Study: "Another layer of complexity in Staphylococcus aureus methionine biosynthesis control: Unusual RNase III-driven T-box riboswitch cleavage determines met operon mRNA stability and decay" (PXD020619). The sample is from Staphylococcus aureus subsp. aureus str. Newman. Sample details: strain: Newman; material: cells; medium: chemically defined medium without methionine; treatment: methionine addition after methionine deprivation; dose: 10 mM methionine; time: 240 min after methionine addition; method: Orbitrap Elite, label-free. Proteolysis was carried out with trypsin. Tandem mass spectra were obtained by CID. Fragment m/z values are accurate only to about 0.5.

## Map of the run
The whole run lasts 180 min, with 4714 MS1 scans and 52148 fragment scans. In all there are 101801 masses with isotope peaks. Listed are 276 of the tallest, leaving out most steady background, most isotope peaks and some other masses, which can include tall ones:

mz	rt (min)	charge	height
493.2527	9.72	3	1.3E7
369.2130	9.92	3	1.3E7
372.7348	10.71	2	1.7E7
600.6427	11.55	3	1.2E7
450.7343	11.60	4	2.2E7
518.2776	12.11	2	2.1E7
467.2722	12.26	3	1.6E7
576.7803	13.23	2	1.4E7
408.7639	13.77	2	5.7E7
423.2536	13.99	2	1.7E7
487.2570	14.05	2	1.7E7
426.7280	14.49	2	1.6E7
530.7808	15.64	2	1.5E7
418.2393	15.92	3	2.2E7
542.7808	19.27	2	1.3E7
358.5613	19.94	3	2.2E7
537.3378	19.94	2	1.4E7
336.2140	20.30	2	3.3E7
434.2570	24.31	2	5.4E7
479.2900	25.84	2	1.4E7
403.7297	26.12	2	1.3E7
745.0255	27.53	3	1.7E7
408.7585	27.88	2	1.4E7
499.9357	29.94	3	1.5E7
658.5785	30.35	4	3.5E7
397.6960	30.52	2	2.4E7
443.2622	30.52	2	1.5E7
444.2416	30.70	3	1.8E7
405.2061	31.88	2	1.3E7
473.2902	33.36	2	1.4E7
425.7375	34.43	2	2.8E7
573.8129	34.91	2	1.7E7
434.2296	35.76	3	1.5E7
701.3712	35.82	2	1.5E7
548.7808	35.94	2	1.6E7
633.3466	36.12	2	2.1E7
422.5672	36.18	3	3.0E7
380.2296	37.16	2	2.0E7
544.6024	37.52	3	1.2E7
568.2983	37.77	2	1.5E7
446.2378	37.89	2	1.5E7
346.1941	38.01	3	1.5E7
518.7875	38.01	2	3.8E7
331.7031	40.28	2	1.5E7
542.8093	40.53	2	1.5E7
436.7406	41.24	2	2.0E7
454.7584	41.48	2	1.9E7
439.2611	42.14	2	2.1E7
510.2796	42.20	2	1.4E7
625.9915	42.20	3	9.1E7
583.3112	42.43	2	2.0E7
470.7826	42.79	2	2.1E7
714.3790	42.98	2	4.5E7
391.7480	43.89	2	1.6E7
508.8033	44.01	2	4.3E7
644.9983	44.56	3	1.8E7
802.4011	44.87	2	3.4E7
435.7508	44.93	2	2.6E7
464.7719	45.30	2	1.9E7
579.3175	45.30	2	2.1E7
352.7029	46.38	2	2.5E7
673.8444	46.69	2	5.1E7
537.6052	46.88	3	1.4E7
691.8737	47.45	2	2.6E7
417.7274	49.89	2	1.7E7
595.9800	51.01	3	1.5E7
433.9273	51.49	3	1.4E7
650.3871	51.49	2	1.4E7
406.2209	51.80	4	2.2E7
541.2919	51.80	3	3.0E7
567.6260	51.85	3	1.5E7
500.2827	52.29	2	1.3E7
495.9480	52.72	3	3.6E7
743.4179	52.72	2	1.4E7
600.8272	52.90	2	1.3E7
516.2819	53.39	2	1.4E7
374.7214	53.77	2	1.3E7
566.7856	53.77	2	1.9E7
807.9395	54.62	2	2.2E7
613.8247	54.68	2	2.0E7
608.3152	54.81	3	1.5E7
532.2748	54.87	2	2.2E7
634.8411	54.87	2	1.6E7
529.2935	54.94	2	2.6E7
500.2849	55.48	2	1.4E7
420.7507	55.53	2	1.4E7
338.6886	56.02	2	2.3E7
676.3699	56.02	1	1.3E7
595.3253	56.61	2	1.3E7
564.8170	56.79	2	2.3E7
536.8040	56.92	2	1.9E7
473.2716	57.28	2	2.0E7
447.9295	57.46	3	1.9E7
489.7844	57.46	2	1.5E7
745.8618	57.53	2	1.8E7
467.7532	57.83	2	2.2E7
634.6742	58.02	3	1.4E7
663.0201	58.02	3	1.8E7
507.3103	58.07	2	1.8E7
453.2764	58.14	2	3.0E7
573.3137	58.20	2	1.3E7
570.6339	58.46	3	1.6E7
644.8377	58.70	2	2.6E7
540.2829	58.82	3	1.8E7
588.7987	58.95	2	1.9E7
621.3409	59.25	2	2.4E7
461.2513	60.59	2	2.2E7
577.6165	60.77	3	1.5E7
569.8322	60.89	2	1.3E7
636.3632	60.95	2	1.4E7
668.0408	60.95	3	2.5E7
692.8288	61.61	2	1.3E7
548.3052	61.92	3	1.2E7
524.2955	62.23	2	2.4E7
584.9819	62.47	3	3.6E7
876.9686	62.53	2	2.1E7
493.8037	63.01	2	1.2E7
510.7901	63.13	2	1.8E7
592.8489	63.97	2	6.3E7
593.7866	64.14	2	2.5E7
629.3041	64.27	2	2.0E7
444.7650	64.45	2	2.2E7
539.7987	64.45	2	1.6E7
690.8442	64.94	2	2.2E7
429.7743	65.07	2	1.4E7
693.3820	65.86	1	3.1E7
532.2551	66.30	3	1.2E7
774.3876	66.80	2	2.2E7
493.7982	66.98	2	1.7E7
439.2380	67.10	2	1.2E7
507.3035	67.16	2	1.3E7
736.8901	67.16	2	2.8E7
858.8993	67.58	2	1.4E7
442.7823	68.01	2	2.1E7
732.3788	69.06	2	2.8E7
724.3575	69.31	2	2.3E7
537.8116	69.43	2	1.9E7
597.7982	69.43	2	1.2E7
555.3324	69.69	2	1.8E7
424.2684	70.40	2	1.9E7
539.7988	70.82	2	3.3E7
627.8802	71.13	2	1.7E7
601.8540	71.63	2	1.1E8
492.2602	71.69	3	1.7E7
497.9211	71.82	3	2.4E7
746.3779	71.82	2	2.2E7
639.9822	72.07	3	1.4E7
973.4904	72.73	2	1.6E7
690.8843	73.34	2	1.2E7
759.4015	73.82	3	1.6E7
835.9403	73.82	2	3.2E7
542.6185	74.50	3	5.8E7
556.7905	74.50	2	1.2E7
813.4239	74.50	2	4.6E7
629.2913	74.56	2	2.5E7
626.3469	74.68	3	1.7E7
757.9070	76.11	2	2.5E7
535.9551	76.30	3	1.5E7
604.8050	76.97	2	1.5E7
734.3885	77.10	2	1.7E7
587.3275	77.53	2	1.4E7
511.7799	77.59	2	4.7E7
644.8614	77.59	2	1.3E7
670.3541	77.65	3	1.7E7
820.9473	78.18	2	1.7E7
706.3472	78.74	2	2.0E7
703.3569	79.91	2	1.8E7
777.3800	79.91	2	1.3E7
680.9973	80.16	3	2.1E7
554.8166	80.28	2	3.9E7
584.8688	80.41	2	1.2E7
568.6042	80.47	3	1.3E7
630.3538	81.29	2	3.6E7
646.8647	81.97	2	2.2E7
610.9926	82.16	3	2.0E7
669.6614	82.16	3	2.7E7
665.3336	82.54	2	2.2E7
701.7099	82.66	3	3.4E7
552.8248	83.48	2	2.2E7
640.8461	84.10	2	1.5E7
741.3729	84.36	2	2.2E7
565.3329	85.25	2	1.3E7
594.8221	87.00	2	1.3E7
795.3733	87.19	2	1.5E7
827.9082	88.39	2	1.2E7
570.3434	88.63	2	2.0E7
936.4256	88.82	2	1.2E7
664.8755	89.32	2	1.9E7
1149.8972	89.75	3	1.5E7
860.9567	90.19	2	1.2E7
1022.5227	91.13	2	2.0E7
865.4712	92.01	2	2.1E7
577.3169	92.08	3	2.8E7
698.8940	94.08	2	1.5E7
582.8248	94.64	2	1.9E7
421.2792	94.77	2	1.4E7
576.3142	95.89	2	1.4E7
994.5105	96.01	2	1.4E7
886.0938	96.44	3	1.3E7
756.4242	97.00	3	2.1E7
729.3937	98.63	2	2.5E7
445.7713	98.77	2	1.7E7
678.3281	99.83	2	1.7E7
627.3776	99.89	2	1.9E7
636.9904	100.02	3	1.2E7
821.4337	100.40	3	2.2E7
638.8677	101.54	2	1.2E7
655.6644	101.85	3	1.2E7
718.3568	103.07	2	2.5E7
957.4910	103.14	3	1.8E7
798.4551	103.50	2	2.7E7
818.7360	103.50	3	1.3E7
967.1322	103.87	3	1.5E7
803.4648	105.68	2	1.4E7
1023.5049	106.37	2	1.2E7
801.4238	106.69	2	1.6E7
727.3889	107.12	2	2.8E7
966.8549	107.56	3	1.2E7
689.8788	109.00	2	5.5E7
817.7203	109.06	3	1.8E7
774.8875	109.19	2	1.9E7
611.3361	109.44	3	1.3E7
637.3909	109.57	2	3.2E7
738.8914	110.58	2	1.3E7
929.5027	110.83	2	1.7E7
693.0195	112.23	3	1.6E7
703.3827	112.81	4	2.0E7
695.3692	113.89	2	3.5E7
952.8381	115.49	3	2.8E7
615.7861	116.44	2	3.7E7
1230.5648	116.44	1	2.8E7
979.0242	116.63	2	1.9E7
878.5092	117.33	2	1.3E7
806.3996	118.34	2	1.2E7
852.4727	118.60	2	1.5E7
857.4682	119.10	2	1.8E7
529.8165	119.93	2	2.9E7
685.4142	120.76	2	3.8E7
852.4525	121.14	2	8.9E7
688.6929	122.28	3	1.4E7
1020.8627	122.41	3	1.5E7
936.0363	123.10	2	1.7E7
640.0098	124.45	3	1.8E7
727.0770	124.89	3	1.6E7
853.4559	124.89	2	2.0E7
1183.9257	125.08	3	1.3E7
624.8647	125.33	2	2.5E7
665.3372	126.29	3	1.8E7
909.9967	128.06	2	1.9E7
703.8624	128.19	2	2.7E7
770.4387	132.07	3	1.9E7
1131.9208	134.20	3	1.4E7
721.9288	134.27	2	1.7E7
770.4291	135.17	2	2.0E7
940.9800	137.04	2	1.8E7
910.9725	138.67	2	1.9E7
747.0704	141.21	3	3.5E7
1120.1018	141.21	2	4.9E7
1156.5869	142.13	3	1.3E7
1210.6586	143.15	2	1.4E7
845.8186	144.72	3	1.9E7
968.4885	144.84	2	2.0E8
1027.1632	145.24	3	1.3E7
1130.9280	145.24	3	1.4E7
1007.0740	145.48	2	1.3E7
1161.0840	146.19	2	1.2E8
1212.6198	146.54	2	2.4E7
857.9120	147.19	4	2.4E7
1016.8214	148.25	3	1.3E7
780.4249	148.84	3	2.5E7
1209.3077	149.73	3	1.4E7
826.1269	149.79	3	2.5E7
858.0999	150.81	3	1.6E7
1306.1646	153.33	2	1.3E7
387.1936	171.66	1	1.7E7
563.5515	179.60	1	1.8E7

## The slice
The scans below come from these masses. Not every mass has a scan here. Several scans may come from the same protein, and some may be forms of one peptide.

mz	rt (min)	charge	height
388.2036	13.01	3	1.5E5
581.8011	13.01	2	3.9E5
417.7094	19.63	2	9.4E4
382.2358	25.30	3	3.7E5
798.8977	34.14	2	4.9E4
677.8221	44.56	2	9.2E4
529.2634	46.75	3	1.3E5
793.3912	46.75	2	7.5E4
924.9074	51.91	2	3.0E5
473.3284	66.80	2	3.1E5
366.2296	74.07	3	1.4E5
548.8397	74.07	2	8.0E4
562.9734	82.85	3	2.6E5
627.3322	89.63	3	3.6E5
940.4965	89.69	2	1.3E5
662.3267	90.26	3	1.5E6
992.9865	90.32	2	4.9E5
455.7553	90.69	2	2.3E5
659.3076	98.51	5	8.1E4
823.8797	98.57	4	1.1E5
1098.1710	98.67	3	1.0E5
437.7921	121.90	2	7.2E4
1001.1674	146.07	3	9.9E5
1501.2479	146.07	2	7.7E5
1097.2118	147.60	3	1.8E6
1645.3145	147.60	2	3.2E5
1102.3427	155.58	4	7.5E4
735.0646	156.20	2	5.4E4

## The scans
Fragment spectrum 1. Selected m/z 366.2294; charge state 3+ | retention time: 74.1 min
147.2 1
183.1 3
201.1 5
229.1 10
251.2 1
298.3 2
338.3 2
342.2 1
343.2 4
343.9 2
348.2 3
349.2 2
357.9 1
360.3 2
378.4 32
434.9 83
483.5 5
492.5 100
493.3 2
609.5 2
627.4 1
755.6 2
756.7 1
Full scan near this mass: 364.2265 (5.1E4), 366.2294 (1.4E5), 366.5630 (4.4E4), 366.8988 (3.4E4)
Likeliest peptide: IDIPLRIEK
Certainty: secure
Not ruled out: none in contention
From: Serine/threonine-protein kinase PrkC (prkC, A6QGC0)
Ions assigned: {"201.1": "a2", "229.1": "b2", "378.4": "y6²⁺", "434.9": "y7²⁺", "483.5": "y8-H2O²⁺", "492.5": "y8²⁺", "755.6": "y6", "756.7": "y6 13C"}

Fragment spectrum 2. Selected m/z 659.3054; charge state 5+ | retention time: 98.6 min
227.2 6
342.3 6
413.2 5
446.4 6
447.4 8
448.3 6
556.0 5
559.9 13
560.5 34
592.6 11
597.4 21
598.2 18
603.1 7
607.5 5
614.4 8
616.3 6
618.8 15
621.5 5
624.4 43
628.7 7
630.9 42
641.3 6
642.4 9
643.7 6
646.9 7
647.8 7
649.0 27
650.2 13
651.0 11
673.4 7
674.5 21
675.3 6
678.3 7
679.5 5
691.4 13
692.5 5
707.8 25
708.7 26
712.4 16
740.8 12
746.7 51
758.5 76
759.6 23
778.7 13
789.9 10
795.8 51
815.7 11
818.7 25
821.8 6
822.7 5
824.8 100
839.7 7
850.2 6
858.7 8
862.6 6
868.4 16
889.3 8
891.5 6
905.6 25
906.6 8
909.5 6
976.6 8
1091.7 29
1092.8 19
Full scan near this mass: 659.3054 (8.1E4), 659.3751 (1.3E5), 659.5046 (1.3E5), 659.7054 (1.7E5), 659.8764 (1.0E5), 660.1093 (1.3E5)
Likeliest peptide: QYGVNEMSFDTMVLFGDHAASPHGTPGDRR
Certainty: probable
Not ruled out: none in contention
From: Uncharacterized peptidase SAV1708 (SAV1708, Q99TF5)
Ions assigned: {"446.4": "y3", "630.9": "y18³⁺", "673.4": "b6-H2O", "674.5": "y19³⁺", "691.4": "b6", "692.5": "b6 13C", "746.7": "y21³⁺", "758.5": "y7", "759.6": "y7 13C", "795.8": "y22³⁺", "824.8": "y23³⁺", "868.4": "y24³⁺", "891.5": "b8-H2O", "909.5": "b8"}

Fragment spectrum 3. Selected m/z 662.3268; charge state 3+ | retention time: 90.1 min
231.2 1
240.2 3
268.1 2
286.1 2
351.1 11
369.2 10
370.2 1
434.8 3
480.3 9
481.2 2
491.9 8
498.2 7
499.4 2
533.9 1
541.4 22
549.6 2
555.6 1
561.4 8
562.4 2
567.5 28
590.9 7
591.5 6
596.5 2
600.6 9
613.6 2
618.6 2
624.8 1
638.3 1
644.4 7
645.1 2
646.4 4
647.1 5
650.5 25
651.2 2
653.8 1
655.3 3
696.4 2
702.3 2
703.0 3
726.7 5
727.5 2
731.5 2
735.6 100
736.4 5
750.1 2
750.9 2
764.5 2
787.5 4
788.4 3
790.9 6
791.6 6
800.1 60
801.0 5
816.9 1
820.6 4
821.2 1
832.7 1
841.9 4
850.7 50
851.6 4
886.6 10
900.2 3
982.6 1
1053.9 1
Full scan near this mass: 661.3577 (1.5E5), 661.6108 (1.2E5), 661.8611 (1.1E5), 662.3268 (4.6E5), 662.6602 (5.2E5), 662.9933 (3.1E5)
Likeliest peptide: EGVTEC(+57.02)EVVNHIEQTIK
Certainty: secure
Not ruled out: none in contention
From: a variant or close relative of Uncharacterized peptidase SAV1708 (SAV1708, Q99TF5)
Ions assigned: {"369.2": "b4-H2O", "370.2": "b4-H2O 13C", "434.8": "y7²⁺", "491.9": "y8²⁺", "498.2": "b5-H2O", "499.4": "b5-H2O 13C", "541.4": "y9²⁺", "561.4": "y14-H2O³⁺", "567.5": "y14³⁺", "590.9": "y10²⁺", "600.6": "y15³⁺", "655.3": "y11²⁺", "731.5": "y6", "735.6": "y12²⁺", "800.1": "y13²⁺", "850.7": "y14²⁺", "900.2": "y15²⁺"}

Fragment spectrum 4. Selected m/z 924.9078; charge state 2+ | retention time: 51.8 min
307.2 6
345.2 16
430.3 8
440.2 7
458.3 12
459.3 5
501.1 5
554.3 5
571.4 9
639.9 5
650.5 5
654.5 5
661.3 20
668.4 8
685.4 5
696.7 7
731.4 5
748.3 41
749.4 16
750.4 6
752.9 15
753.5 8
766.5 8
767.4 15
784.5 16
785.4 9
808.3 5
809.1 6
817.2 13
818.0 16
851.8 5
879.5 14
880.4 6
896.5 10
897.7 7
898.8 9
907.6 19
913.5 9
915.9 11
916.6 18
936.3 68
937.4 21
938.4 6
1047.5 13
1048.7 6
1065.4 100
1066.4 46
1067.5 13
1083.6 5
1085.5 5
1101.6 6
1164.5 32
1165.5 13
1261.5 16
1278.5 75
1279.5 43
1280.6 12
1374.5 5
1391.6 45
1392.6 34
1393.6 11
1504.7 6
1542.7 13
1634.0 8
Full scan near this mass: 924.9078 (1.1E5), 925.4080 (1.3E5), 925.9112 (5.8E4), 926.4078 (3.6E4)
Likeliest peptide: SQEILNVEGMSC(+57.02)GHC(+57.02)K
Certainty: secure
Not ruled out: none in contention
From: Copper chaperone CopZ (copZ, A6QK48)
Ions assigned: {"307.2": "y2", "345.2": "b3", "430.3": "a4", "440.2": "b4-H2O", "458.3": "b4", "501.1": "y4", "554.3": "b5-NH3", "571.4": "b5", "639.9": "y11²⁺", "661.3": "y5", "668.4": "b6-NH3", "685.4": "b6", "731.4": "y6-NH3", "748.3": "y6", "749.4": "y6 13C", "752.9": "y13²⁺", "766.5": "b7-H2O", "767.4": "b7-NH3", "784.5": "b7", "785.4": "b7 13C", "817.2": "y14²⁺", "851.8": "b15²⁺", "879.5": "y7", "880.4": "y7 13C", "896.5": "b8-NH3", "897.7": "b8-NH3 13C", "913.5": "b8", "915.9": "p-H2O²⁺", "936.3": "y8", "937.4": "y8 13C", "1065.4": "y9", "1066.4": "y9 13C", "1083.6": "b10-H2O", "1101.6": "b10", "1164.5": "y10", "1165.5": "y10 13C", "1261.5": "y11-NH3", "1278.5": "y11", "1279.5": "y11 13C", "1374.5": "y12-NH3", "1391.6": "y12", "1392.6": "y12 13C", "1504.7": "y13", "1542.7": "b14"}

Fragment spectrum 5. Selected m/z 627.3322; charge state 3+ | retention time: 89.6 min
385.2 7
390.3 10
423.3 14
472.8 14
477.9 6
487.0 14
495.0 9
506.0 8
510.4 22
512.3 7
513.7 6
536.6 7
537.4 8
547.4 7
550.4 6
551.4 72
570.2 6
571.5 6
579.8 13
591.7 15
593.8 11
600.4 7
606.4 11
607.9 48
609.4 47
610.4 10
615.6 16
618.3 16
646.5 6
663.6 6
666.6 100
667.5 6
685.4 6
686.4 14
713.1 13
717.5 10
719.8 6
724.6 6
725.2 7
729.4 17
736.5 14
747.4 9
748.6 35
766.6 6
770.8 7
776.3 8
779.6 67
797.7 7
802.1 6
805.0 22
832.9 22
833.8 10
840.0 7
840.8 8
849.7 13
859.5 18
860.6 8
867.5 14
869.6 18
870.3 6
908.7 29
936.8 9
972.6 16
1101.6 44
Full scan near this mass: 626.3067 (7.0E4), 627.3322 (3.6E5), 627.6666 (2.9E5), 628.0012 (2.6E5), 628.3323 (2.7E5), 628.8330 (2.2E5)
Likeliest peptide: AAELADKC(+57.02)IEIGVSYLK
Certainty: secure
Not ruled out: none in contention
From: Uncharacterized peptidase SAV1708 (SAV1708, Q99TF5)
Ions assigned: {"385.2": "b4", "390.3": "y7²⁺", "423.3": "y3", "477.9": "b9-H2O²⁺", "487.0": "b9²⁺", "510.4": "y4", "551.4": "b10²⁺", "571.5": "b6", "591.7": "y10²⁺", "607.9": "b11²⁺", "609.4": "y5", "610.4": "y5 13C", "646.5": "y11-H2O²⁺", "666.6": "y6", "667.5": "y6 13C", "713.1": "y12²⁺", "729.4": "b14²⁺", "748.6": "y13²⁺", "779.6": "y7", "802.1": "b15-H2O²⁺", "805.0": "y14²⁺", "859.5": "b8", "867.5": "b16²⁺", "869.6": "y15²⁺", "908.7": "y8", "972.6": "b9", "1101.6": "b10"}

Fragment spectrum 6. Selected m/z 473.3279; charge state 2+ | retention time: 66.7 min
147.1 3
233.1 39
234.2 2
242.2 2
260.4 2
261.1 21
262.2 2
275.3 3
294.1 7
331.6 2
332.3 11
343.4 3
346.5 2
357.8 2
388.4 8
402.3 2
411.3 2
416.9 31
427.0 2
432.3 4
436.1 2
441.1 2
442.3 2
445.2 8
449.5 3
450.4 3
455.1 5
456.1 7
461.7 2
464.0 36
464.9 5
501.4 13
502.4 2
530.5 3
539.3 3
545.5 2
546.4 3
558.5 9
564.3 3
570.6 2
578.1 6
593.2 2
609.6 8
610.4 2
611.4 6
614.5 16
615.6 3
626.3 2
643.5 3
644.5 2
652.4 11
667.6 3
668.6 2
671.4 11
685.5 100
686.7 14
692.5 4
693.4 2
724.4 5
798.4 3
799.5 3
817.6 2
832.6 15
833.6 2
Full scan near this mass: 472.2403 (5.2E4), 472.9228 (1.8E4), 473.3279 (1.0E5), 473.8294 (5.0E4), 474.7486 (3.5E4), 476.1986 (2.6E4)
Likeliest peptide: LFALLIKK
Certainty: secure
Not ruled out: none in contention
From: Uncharacterized peptidase SAV1708 (SAV1708, Q99TF5)
Ions assigned: {"147.1": "y1", "233.1": "a2", "261.1": "b2", "275.3": "y2", "332.3": "b3", "343.4": "y6²⁺", "388.4": "y3", "416.9": "y7²⁺", "445.2": "b4", "464.0": "p-H2O²⁺", "501.4": "y4", "502.4": "y4 13C", "558.5": "b5", "614.5": "y5", "615.6": "y5 13C", "643.5": "a6", "671.4": "b6", "685.5": "y6", "686.7": "y6 13C", "799.5": "b7", "832.6": "y7", "833.6": "y7 13C"}

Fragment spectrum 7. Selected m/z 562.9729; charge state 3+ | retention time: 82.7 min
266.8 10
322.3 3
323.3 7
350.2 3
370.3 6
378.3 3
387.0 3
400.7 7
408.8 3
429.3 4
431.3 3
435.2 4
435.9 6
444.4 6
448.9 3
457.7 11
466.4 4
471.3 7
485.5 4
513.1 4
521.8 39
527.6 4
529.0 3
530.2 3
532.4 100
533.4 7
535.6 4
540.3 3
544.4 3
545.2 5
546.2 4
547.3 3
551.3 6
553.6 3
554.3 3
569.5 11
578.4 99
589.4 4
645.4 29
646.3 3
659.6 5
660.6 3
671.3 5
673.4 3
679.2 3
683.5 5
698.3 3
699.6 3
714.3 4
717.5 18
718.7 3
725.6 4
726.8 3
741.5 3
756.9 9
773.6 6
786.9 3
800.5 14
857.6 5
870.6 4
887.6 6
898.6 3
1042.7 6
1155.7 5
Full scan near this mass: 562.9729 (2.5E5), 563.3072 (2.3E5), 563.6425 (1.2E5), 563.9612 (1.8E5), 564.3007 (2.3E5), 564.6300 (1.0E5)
Likeliest peptide: IRDFIIIEAYMFR
Certainty: favoured
Not ruled out: IRDFIIEIAYMFR, outside chance
From: HTH-type transcriptional regulator SarS (sarS, A6QD96), if the peptide is right
Ions assigned, taking the likeliest candidate: {"266.8": "b4²⁺", "322.3": "y2", "408.8": "y6²⁺", "521.8": "y8²⁺", "532.4": "b4", "533.4": "b4 13C", "569.5": "y9-H2O²⁺", "578.4": "y9²⁺", "645.4": "b5", "646.3": "b5 13C", "683.5": "b11²⁺", "756.9": "b12²⁺", "1042.7": "y8", "1155.7": "y9"}

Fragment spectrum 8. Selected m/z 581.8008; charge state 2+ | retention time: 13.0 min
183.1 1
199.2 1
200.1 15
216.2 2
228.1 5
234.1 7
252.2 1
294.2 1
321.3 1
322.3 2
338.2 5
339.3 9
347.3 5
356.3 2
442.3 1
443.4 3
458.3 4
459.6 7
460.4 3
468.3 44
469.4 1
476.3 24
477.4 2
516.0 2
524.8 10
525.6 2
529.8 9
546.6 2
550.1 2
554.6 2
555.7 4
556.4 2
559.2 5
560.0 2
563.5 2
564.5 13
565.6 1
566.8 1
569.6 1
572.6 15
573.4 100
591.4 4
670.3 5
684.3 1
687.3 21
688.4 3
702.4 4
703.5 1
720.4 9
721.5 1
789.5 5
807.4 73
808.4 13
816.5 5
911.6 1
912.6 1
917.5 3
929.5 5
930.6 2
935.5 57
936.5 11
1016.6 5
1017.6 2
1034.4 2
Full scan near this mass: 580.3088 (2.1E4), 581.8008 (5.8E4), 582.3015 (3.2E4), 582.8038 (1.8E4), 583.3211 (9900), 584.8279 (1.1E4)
Likeliest peptide: NIKSEDEISK
Certainty: secure
Not ruled out: none in contention
From: Uncharacterized peptidase SAV1708 (SAV1708, Q99TF5)
Ions assigned: {"200.1": "a2", "228.1": "b2", "234.1": "y2", "338.2": "b3-H2O", "339.3": "b3-NH3", "347.3": "y3", "443.4": "b4", "458.3": "y4-H2O", "468.3": "y8²⁺", "476.3": "y4", "477.4": "y4 13C", "516.0": "y9-H2O²⁺", "524.8": "y9²⁺", "572.6": "p-H2O²⁺", "591.4": "y5", "670.3": "b6-NH3", "687.3": "b6", "688.4": "b6 13C", "702.4": "y6-H2O", "703.5": "y6-H2O 13C", "720.4": "y6", "721.5": "y6 13C", "789.5": "y7-H2O", "807.4": "y7", "808.4": "y7 13C", "816.5": "b7", "917.5": "y8-H2O", "929.5": "b8", "930.6": "b8 13C", "935.5": "y8", "936.5": "y8 13C", "1016.6": "b9", "1017.6": "b9 13C"}

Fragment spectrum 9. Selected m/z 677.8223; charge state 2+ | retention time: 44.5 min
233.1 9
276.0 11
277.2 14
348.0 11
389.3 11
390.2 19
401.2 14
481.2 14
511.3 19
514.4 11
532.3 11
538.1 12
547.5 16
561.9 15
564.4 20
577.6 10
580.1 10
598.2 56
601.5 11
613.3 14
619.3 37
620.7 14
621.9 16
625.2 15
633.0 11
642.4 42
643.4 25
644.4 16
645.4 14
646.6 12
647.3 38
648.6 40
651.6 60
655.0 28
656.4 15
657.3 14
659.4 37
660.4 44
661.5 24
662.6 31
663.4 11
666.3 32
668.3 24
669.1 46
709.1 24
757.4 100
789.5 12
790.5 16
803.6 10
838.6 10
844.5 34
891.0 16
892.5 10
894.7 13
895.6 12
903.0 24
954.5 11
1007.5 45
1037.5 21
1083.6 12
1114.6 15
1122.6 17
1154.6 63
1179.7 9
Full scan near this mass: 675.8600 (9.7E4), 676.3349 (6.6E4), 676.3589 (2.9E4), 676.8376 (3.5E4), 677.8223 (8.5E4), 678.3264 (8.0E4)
Likeliest peptide: TVAEKEVSYDDV
Certainty: secure
Not ruled out: none in contention
From: Serine/threonine-protein kinase PrkC (prkC, A6QGC0)
Ions assigned: {"233.1": "y2", "348.0": "y3", "401.2": "b4", "511.3": "y4 or b5-H2O", "598.2": "y5", "619.3": "b11²⁺", "669.1": "p-H2O²⁺", "757.4": "b7", "844.5": "b8", "954.5": "y8", "1007.5": "b9", "1083.6": "y9", "1122.6": "b10", "1154.6": "y10"}

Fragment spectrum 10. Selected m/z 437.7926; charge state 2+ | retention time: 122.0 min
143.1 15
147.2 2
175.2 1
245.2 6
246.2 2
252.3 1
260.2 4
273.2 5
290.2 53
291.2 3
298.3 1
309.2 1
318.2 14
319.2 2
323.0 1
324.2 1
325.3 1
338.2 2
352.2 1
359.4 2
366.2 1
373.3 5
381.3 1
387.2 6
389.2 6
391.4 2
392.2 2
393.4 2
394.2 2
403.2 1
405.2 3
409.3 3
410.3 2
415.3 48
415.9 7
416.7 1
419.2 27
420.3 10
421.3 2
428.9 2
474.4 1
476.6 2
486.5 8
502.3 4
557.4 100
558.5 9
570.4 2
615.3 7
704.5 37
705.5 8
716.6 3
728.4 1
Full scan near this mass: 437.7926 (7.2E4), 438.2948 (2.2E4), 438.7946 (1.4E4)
Likeliest peptide: (+57.02)-LFALLIK
Certainty: favoured
Not ruled out: none in contention
From: Uncharacterized peptidase SAV1708 (SAV1708, Q99TF5), if the peptide is right
Ions assigned: {"143.1": "a1", "260.2": "y2", "290.2": "a2", "318.2": "b2", "373.3": "y3", "389.2": "b3", "428.9": "p-H2O²⁺", "486.5": "y4", "502.3": "b4", "557.4": "y5", "558.5": "y5 13C", "615.3": "b5", "704.5": "y6", "705.5": "y6 13C"}

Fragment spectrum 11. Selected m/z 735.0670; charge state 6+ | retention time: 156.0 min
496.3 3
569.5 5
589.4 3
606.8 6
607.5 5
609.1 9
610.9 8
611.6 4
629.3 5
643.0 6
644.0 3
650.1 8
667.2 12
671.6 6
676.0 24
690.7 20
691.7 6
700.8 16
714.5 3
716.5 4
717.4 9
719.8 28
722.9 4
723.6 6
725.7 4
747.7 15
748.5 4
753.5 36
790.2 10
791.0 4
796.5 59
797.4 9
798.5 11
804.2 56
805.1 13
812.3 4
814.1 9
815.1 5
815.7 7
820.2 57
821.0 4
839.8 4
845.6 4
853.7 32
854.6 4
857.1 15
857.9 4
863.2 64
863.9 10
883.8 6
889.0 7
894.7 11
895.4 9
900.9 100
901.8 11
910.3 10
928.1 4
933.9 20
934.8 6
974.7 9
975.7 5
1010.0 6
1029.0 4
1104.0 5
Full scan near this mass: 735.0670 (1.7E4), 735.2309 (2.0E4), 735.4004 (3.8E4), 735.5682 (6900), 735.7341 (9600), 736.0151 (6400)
Likeliest peptide: FGEPSKEAQEIYNIVLEAETSAIQAIKPGIPLKDIDHIAR isolated at M+1
Certainty: probable
Not ruled out: none in contention
From: Uncharacterized peptidase SAV1708 (SAV1708, Q99TF5)
Ions assigned: {"496.3": "y4", "609.1": "b11²⁺", "629.3": "b6-NH3", "719.8": "y20³⁺", "753.5": "y21³⁺", "796.5": "y22³⁺", "804.2": "b14²⁺", "820.2": "y23³⁺", "853.7": "b15²⁺", "863.2": "y24³⁺", "900.9": "y25³⁺", "910.3": "b16²⁺", "974.7": "b17²⁺ or b9"}

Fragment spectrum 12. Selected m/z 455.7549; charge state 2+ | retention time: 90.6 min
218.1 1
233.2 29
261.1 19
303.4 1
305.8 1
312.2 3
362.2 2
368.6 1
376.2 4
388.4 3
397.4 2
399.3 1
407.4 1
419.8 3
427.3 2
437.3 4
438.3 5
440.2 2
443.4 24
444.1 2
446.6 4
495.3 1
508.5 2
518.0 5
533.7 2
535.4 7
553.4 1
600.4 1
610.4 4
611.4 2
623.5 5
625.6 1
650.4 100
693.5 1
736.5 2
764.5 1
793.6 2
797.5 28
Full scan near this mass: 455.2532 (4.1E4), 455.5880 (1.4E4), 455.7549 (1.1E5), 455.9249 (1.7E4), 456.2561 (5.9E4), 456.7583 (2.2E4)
Likeliest peptide: IFDFGIAK
Certainty: secure
Not ruled out: none in contention
From: Serine/threonine-protein kinase PrkC (prkC, A6QGC0)
Ions assigned: {"233.2": "a2", "261.1": "b2", "376.2": "b3", "388.4": "y4", "535.4": "y5", "650.4": "y6", "736.5": "a7", "797.5": "y7"}

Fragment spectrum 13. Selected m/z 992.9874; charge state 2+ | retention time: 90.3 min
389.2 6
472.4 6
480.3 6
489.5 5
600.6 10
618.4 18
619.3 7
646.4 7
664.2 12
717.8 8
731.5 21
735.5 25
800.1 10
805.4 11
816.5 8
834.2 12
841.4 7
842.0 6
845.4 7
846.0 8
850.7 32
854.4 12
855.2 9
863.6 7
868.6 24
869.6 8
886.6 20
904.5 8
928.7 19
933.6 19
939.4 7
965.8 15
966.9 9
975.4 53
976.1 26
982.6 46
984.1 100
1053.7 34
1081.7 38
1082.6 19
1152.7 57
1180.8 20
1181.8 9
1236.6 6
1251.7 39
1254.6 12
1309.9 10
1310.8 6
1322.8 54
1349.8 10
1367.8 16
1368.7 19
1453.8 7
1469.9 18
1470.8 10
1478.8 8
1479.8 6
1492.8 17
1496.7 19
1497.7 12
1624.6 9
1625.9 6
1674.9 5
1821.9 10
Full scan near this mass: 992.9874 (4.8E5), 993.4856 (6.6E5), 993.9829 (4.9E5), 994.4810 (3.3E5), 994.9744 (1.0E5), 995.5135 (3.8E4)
Same neutral mass as scan 3, in a different charge state and at about the same time. Shared peaks include that scan's y6, y12²⁺, y13²⁺ and y14²⁺.
Likeliest peptide: EGVTEC(+57.02)EVVNHIEQTIK
Certainty: secure
Not ruled out: none in contention
From: a variant or close relative of Uncharacterized peptidase SAV1708 (SAV1708, Q99TF5)
Ions assigned: {"472.4": "y4-NH3", "489.5": "y4", "618.4": "y5", "619.3": "y5 13C", "646.4": "y11-H2O²⁺", "731.5": "y6", "735.5": "y12²⁺", "800.1": "y13²⁺", "805.4": "b7", "850.7": "y14²⁺", "863.6": "b15²⁺", "868.6": "y7", "869.6": "y7 13C", "904.5": "b8", "928.7": "y16²⁺", "982.6": "y8", "984.1": "p-H2O²⁺", "1081.7": "y9", "1082.6": "y9 13C", "1180.8": "y10", "1181.8": "y10 13C", "1236.6": "b11-H2O", "1254.6": "b11", "1309.9": "y11", "1310.8": "y11 13C", "1349.8": "b12-H2O", "1367.8": "b12", "1469.9": "y12", "1470.8": "y12 13C", "1478.8": "b13-H2O", "1496.7": "b13", "1497.7": "b13 13C", "1821.9": "b16-NH3"}

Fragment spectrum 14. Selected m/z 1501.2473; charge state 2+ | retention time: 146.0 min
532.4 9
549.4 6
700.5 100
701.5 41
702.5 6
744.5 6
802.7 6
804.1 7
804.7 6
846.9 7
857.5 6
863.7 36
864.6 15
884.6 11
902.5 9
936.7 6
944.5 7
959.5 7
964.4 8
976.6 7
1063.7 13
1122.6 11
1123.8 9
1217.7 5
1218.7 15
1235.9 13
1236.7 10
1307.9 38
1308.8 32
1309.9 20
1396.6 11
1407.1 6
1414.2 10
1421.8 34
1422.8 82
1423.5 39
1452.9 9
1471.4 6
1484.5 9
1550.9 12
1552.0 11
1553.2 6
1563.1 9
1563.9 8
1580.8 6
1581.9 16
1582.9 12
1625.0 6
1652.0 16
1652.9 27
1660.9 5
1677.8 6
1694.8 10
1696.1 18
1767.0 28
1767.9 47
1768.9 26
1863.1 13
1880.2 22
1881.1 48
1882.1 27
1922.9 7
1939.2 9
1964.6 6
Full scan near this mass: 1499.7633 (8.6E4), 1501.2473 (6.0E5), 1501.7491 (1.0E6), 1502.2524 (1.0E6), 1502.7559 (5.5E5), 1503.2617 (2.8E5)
Likeliest peptide: ASPFTGEIVGYLDTENPFSLYPQTINK
Certainty: probable
Not ruled out: none in contention
From: Uncharacterized peptidase SAV1708 (SAV1708, Q99TF5)
Ions assigned: {"700.5": "y6", "701.5": "y6 13C", "863.7": "y7", "864.6": "y7 13C", "902.5": "b9", "976.6": "y8", "1063.7": "y9", "1122.6": "b11", "1123.8": "b11 13C", "1217.7": "b12-H2O", "1235.9": "b12", "1307.9": "y11", "1308.8": "y11 13C", "1421.8": "y12", "1550.9": "y13", "1552.0": "y13 13C", "1652.0": "y14", "1677.8": "b16-NH3", "1767.0": "y15", "1863.1": "y16-NH3", "1880.2": "y16", "1939.2": "b18"}

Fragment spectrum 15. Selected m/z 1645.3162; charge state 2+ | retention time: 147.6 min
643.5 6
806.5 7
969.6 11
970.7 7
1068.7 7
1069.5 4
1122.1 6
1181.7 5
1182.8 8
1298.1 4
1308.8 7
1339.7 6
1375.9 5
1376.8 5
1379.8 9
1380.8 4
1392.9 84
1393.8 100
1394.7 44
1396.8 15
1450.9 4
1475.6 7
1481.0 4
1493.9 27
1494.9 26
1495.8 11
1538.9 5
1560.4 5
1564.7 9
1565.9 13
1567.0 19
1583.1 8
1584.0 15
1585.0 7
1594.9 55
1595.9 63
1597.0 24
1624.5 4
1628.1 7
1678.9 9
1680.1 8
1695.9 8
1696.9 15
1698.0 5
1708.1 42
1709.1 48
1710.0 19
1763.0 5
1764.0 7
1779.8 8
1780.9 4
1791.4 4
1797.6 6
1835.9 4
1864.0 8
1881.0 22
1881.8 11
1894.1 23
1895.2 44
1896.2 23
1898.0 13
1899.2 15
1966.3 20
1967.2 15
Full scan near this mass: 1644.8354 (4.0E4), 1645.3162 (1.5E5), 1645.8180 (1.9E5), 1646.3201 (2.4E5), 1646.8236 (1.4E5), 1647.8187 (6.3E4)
Likeliest peptide: IIDELNNQQADAAWITTPLNVYYFTGYR
Certainty: probable
Not ruled out: none in contention
From: Uncharacterized peptidase SAV1708 (SAV1708, Q99TF5)
Ions assigned: {"643.5": "y5", "806.5": "y6", "969.6": "y7", "970.7": "y7 13C", "1182.8": "y9", "1308.8": "b12-NH3", "1375.9": "y11-NH3", "1376.8": "y11-NH3 13C", "1379.8": "b13-NH3", "1380.8": "b13-NH3 13C", "1392.9": "y11", "1396.8": "b13", "1493.9": "y12", "1494.9": "y12 13C", "1564.7": "b14-H2O", "1565.9": "b14-NH3", "1594.9": "y13", "1595.9": "y13 13C", "1678.9": "b15-NH3", "1680.1": "b15-NH3 13C", "1695.9": "b15", "1708.1": "y14", "1709.1": "y14 13C", "1881.0": "b17-NH3", "1881.8": "b17-NH3 13C", "1894.1": "y15", "1898.0": "b17", "1899.2": "b17 13C"}

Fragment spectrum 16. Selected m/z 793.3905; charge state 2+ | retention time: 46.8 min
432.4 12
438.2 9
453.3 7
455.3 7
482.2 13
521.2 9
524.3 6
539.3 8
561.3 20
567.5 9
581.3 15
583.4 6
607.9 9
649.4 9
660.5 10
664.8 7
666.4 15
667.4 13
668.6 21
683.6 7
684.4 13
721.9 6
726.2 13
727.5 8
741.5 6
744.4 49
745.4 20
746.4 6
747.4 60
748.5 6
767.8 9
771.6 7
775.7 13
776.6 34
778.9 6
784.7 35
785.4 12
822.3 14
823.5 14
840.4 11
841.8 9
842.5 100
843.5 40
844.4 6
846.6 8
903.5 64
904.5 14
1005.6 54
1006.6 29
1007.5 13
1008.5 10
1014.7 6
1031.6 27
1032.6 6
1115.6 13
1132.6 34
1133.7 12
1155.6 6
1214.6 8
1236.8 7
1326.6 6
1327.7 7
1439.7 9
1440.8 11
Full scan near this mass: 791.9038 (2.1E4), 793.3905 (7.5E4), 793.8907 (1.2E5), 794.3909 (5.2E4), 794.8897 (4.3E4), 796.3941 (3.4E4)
Likeliest peptide: SYSDKYPENEIIK
Certainty: secure
Not ruled out: none in contention
From: Serine/threonine-protein kinase PrkC (prkC, A6QGC0)
Ions assigned: {"453.3": "b4", "567.5": "y9²⁺", "581.3": "b5", "668.6": "y11²⁺", "744.4": "b6", "745.4": "y6", "746.4": "y6 13C", "784.7": "p-H2O²⁺", "842.5": "y7", "843.5": "y7 13C", "1005.6": "y8", "1006.6": "y8 13C", "1133.7": "y9", "1326.6": "b11", "1439.7": "b12"}

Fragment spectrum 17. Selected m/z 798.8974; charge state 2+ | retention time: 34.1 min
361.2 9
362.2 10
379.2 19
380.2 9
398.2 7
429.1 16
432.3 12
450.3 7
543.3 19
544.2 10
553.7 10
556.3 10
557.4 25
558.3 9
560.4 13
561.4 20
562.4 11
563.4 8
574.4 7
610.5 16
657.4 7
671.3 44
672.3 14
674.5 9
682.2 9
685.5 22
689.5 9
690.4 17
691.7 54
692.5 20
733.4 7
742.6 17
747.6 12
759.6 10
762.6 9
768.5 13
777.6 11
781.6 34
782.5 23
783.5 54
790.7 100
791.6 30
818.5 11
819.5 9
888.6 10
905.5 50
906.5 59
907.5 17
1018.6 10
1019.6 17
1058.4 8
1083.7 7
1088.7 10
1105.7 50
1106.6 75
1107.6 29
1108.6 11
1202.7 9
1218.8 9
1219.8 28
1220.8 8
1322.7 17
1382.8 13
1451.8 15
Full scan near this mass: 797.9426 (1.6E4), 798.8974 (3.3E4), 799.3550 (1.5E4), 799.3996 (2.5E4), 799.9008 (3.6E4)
Likeliest peptide: NTYISISEEQREK
Certainty: secure
Not ruled out: none in contention
From: HTH-type transcriptional regulator SarS (sarS, A6QD96)
Ions assigned: {"361.2": "b3-H2O", "362.2": "b3-NH3", "379.2": "b3", "432.3": "y3", "543.3": "y4-NH3", "560.4": "y4", "561.4": "b5-H2O", "674.5": "b6-H2O", "689.5": "y5", "691.7": "y11²⁺", "818.5": "y6", "888.6": "y7-NH3", "905.5": "y7", "1018.6": "y8", "1019.6": "b9-H2O", "1105.7": "y9", "1218.8": "y10"}

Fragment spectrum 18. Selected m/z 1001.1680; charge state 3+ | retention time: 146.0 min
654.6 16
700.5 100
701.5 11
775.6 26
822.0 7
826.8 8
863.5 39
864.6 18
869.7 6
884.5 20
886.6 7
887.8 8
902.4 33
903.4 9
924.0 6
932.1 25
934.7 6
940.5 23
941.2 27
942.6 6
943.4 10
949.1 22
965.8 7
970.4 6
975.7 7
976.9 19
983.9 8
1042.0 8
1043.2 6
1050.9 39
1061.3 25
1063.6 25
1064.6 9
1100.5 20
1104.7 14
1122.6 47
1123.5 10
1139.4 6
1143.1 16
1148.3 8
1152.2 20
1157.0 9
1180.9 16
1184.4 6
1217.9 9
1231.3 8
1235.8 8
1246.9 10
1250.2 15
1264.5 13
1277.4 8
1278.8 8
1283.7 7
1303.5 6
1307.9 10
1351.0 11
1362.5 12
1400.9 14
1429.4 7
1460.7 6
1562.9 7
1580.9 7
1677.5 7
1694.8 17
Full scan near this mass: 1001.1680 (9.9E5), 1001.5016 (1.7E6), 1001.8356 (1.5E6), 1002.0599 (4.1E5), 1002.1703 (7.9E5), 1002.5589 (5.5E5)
Same neutral mass as scan 14, in a different charge state and at about the same time. The peaks in common include scan 14's b9, b11, b12, y6, y7 and y9.
Likeliest peptide: ASPFTGEIVGYLDTENPFSLYPQTINK
Certainty: secure
Not ruled out: none in contention
From: Uncharacterized peptidase SAV1708 (SAV1708, Q99TF5)
Ions assigned: {"654.6": "y11²⁺", "700.5": "y6", "701.5": "y6 13C", "863.5": "y7", "864.6": "y7 13C", "902.4": "b9", "903.4": "b9 13C", "940.5": "y16²⁺", "1050.9": "y18²⁺", "1063.6": "y9", "1064.6": "y9 13C", "1100.5": "y19²⁺", "1122.6": "b11", "1123.5": "b11 13C", "1157.0": "y20²⁺", "1235.8": "b12", "1264.5": "b23²⁺", "1580.9": "b15", "1694.8": "b16"}

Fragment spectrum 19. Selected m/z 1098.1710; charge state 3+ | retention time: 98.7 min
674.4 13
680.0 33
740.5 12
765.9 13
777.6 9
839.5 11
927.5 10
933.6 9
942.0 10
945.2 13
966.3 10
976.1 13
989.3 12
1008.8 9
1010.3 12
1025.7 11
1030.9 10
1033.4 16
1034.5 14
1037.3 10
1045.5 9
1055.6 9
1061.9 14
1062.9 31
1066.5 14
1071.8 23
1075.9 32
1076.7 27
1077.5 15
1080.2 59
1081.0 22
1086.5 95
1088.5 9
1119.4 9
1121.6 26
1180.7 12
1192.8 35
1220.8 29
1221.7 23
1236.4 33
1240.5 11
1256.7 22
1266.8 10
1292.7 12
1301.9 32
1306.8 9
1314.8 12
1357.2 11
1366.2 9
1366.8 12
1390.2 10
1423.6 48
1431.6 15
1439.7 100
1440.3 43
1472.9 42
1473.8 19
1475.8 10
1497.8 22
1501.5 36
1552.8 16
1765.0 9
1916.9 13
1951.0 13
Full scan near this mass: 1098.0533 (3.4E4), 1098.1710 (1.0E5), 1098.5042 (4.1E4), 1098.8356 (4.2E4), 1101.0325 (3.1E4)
Likeliest peptide: QYGVNEMSFDTMVLFGDHAASPHGTPGDRR
Certainty: secure
Not ruled out: none in contention
From: Uncharacterized peptidase SAV1708 (SAV1708, Q99TF5)
Ions assigned: {"674.4": "y19³⁺ or b6-NH3", "680.0": "y13²⁺", "765.9": "y15²⁺", "839.5": "y16²⁺", "1055.6": "y29³⁺", "1061.9": "y20²⁺", "1062.9": "b19-H2O²⁺", "1119.4": "y21²⁺", "1192.8": "y22²⁺", "1236.4": "y23²⁺", "1301.9": "y24²⁺", "1366.2": "y25²⁺", "1423.6": "y26²⁺", "1472.9": "y27²⁺", "1501.5": "y28²⁺"}

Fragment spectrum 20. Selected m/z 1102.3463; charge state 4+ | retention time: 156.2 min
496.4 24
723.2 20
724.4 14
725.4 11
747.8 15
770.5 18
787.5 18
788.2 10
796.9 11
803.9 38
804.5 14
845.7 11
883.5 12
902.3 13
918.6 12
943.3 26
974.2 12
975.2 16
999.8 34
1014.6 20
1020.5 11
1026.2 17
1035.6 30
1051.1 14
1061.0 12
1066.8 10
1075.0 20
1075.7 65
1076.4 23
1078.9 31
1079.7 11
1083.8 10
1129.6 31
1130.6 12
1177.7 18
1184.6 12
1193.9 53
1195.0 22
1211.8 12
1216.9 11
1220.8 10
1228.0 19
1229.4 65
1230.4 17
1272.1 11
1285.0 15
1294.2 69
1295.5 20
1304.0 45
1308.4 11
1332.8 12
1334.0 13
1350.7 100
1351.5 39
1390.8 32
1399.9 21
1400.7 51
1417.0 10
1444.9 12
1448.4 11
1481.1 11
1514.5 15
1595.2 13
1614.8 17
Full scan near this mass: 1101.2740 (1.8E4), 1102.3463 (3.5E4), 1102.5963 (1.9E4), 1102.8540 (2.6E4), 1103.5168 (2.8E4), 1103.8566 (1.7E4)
Likeliest peptide: FGEPSKEAQEIYNIVLEAETSAIQAIKPGIPLKDIDHIAR isolated at M+2
Certainty: uncertain
Not ruled out: FGEPSKEAQEIYNIVLEAETSAIQ(+0.98)AIKPGIPLKDIDHIAR isolated at M+1, outside chance; FGEPSKEAQEIYN(+0.98)IVLEAETSAIQAIKPGIPLKDIDHIAR isolated at M+1, outside chance
From: Uncharacterized peptidase SAV1708 (SAV1708, Q99TF5)
Ions assigned, taking the likeliest candidate: {"496.4": "y4", "723.2": "y13²⁺", "803.9": "b14²⁺", "943.3": "y17²⁺", "999.8": "y18²⁺", "1035.6": "y19²⁺", "1078.9": "y20²⁺", "1129.6": "y21²⁺", "1177.7": "y10", "1193.9": "y22²⁺", "1229.4": "y23²⁺", "1294.2": "y24²⁺", "1304.0": "b36³⁺", "1350.7": "y25²⁺", "1399.9": "y26²⁺", "1417.0": "b26²⁺", "1444.9": "y13", "1481.1": "b27²⁺", "1595.2": "y29²⁺", "1614.8": "b30²⁺"}

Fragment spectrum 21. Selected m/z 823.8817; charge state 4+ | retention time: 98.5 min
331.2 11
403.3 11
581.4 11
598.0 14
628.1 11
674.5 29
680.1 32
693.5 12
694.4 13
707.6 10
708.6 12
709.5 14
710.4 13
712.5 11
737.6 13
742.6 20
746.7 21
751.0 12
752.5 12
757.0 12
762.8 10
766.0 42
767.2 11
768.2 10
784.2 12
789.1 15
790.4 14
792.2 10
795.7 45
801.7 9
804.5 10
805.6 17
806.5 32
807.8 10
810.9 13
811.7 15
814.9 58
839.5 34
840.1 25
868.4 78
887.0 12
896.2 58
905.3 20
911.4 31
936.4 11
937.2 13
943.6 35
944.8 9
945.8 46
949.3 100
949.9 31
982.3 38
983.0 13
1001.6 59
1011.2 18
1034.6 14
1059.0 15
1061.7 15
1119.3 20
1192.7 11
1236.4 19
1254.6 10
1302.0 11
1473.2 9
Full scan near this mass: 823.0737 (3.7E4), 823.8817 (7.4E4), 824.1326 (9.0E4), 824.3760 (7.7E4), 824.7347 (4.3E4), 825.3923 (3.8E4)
Same neutral mass as scan 19, at another charge and at about the same time. The peaks in common include scan 19's y13²⁺, y15²⁺, y16²⁺, y20²⁺, y21²⁺, y22²⁺, y23²⁺ and y24²⁺.
Likeliest peptide: QYGVNEMSFDTMVLFGDHAASPHGTPGDRR
Certainty: secure
Not ruled out: none in contention
From: Uncharacterized peptidase SAV1708 (SAV1708, Q99TF5)
Ions assigned: {"331.2": "y2", "598.0": "y17³⁺", "674.5": "y19³⁺ or b6-NH3", "680.1": "y13²⁺", "737.6": "y14²⁺", "746.7": "y21³⁺", "757.0": "y15-H2O²⁺", "766.0": "y15²⁺", "795.7": "y22³⁺", "839.5": "y16²⁺", "868.4": "y24³⁺", "896.2": "y17²⁺", "911.4": "y25³⁺", "945.8": "y18²⁺", "949.3": "y26³⁺", "949.9": "b27³⁺", "982.3": "y27³⁺", "1001.6": "y28³⁺", "1011.2": "y19²⁺", "1061.7": "y20²⁺", "1119.3": "y21²⁺", "1192.7": "y22²⁺", "1236.4": "y23²⁺", "1254.6": "b11-H2O", "1302.0": "y24²⁺"}

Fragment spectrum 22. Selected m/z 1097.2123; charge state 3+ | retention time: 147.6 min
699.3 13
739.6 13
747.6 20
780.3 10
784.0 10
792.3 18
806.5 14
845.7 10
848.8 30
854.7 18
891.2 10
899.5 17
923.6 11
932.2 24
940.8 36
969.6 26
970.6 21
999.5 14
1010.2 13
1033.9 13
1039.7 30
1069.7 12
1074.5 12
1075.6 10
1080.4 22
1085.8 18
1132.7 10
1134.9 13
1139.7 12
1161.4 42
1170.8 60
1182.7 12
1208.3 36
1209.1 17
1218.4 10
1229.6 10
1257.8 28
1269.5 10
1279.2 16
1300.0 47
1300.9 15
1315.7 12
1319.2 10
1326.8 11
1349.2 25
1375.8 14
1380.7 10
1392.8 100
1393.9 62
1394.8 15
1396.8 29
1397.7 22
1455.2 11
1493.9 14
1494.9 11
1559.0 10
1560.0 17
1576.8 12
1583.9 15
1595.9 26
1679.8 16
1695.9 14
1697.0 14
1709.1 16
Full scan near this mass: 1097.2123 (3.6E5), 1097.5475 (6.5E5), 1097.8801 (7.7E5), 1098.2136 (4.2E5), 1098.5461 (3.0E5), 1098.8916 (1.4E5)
The same neutral mass as scan 15, at another charge and at about the same time. Shared peaks include scan 15's b13, b15, y6, y7, y9, y11 and y12.
Likeliest peptide: IIDELNNQQADAAWITTPLNVYYFTGYR
Certainty: probable
Not ruled out: none in contention
From: Uncharacterized peptidase SAV1708 (SAV1708, Q99TF5)
Ions assigned: {"747.6": "y12²⁺", "792.3": "b14²⁺", "806.5": "y6", "848.8": "b15²⁺", "854.7": "y14²⁺", "923.6": "b8-NH3", "940.8": "b8 or b17-H2O²⁺", "969.6": "y7", "1139.7": "b10", "1161.4": "b21²⁺", "1182.7": "y9", "1375.8": "y11-NH3", "1392.8": "y11", "1393.9": "y11 13C", "1396.8": "b13", "1397.7": "b13 13C", "1493.9": "y12", "1494.9": "y12 13C", "1576.8": "y13-H2O", "1695.9": "b15", "1697.0": "b15 13C"}

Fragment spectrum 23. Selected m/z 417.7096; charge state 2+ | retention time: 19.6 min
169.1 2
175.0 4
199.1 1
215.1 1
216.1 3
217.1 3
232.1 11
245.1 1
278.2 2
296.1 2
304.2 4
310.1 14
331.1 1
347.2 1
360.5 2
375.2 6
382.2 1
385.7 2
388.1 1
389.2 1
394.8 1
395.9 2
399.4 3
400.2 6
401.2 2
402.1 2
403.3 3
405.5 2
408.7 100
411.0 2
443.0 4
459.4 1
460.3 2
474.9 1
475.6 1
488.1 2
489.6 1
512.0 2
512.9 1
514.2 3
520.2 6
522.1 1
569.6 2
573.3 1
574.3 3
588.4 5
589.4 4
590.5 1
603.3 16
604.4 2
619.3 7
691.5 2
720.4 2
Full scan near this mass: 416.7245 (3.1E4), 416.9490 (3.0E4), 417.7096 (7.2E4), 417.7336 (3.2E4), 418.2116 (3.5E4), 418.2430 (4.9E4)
Likeliest peptide: MLDKDGR
Certainty: uncertain
Not ruled out: LM(+15.99)NEVGR, outside chance
From: Purine nucleosidase (NCTC7878_00276, A0A2X2JX91), if the peptide is right
Ions assigned, taking the likeliest candidate: {"175.0": "y1", "217.1": "a2", "232.1": "y2", "408.7": "p-H2O²⁺", "603.3": "b5", "604.4": "b5 13C"}

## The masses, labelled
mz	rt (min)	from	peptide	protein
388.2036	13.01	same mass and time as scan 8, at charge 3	NIKSEDEISK	SAV1708
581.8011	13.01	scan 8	NIKSEDEISK	SAV1708
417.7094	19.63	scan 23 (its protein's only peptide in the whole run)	MLDKDGR (only a guess)	Purine nucleosidase (A0A2X2JX91), if the peptide is right (rests on one peptide)
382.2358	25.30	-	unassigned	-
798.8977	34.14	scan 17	NTYISISEEQREK	sarS
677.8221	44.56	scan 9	TVAEKEVSYDDV	prkC
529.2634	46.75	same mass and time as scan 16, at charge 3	SYSDKYPENEIIK	prkC
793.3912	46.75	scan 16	SYSDKYPENEIIK	prkC
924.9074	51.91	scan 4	SQEILNVEGMSC(+57.02)GHC(+57.02)K	copZ
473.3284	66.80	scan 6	LFALLIKK	SAV1708
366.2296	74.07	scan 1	IDIPLRIEK	prkC
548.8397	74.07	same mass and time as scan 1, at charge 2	IDIPLRIEK	prkC
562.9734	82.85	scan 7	IRDFIIIEAYMFR (uncertain)	sarS, if the peptide is right
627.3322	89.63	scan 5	AAELADKC(+57.02)IEIGVSYLK	SAV1708
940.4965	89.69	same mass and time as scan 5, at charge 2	AAELADKC(+57.02)IEIGVSYLK	SAV1708
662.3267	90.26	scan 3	EGVTEC(+57.02)EVVNHIEQTIK	a variant or close relative of SAV1708
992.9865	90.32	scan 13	EGVTEC(+57.02)EVVNHIEQTIK	a variant or close relative of SAV1708
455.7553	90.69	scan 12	IFDFGIAK	prkC
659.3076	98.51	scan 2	QYGVNEMSFDTMVLFGDHAASPHGTPGDRR	SAV1708
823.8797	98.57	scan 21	QYGVNEMSFDTMVLFGDHAASPHGTPGDRR	SAV1708
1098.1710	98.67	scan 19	QYGVNEMSFDTMVLFGDHAASPHGTPGDRR	SAV1708
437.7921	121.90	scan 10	(+57.02)-LFALLIK (uncertain)	SAV1708, if the peptide is right
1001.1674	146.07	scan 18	ASPFTGEIVGYLDTENPFSLYPQTINK	SAV1708
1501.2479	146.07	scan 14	ASPFTGEIVGYLDTENPFSLYPQTINK	SAV1708
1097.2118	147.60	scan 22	IIDELNNQQADAAWITTPLNVYYFTGYR	SAV1708
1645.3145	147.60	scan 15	IIDELNNQQADAAWITTPLNVYYFTGYR	SAV1708
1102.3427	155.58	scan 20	FGEPSKEAQEIYNIVLEAETSAIQAIKPGIPLKDIDHIAR isolated at M+2 (uncertain)	SAV1708
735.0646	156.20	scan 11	FGEPSKEAQEIYNIVLEAETSAIQAIKPGIPLKDIDHIAR isolated at M+1	SAV1708

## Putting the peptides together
- Scans 1, 9, 12 and 16: 4 peptides of Serine/threonine-protein kinase PrkC (prkC, A6QGC0). These scans cover residues 149-156, 407-419, 631-639 and 653-664 of its 664 residues.
- Scans 2, 3, 5, 6, 8, 11, 13, 14, 15, 18, 19, 20, 21 and 22: 8 peptides of Uncharacterized peptidase SAV1708 (SAV1708, Q99TF5) or of its close relatives. Scan 10 may belong here too.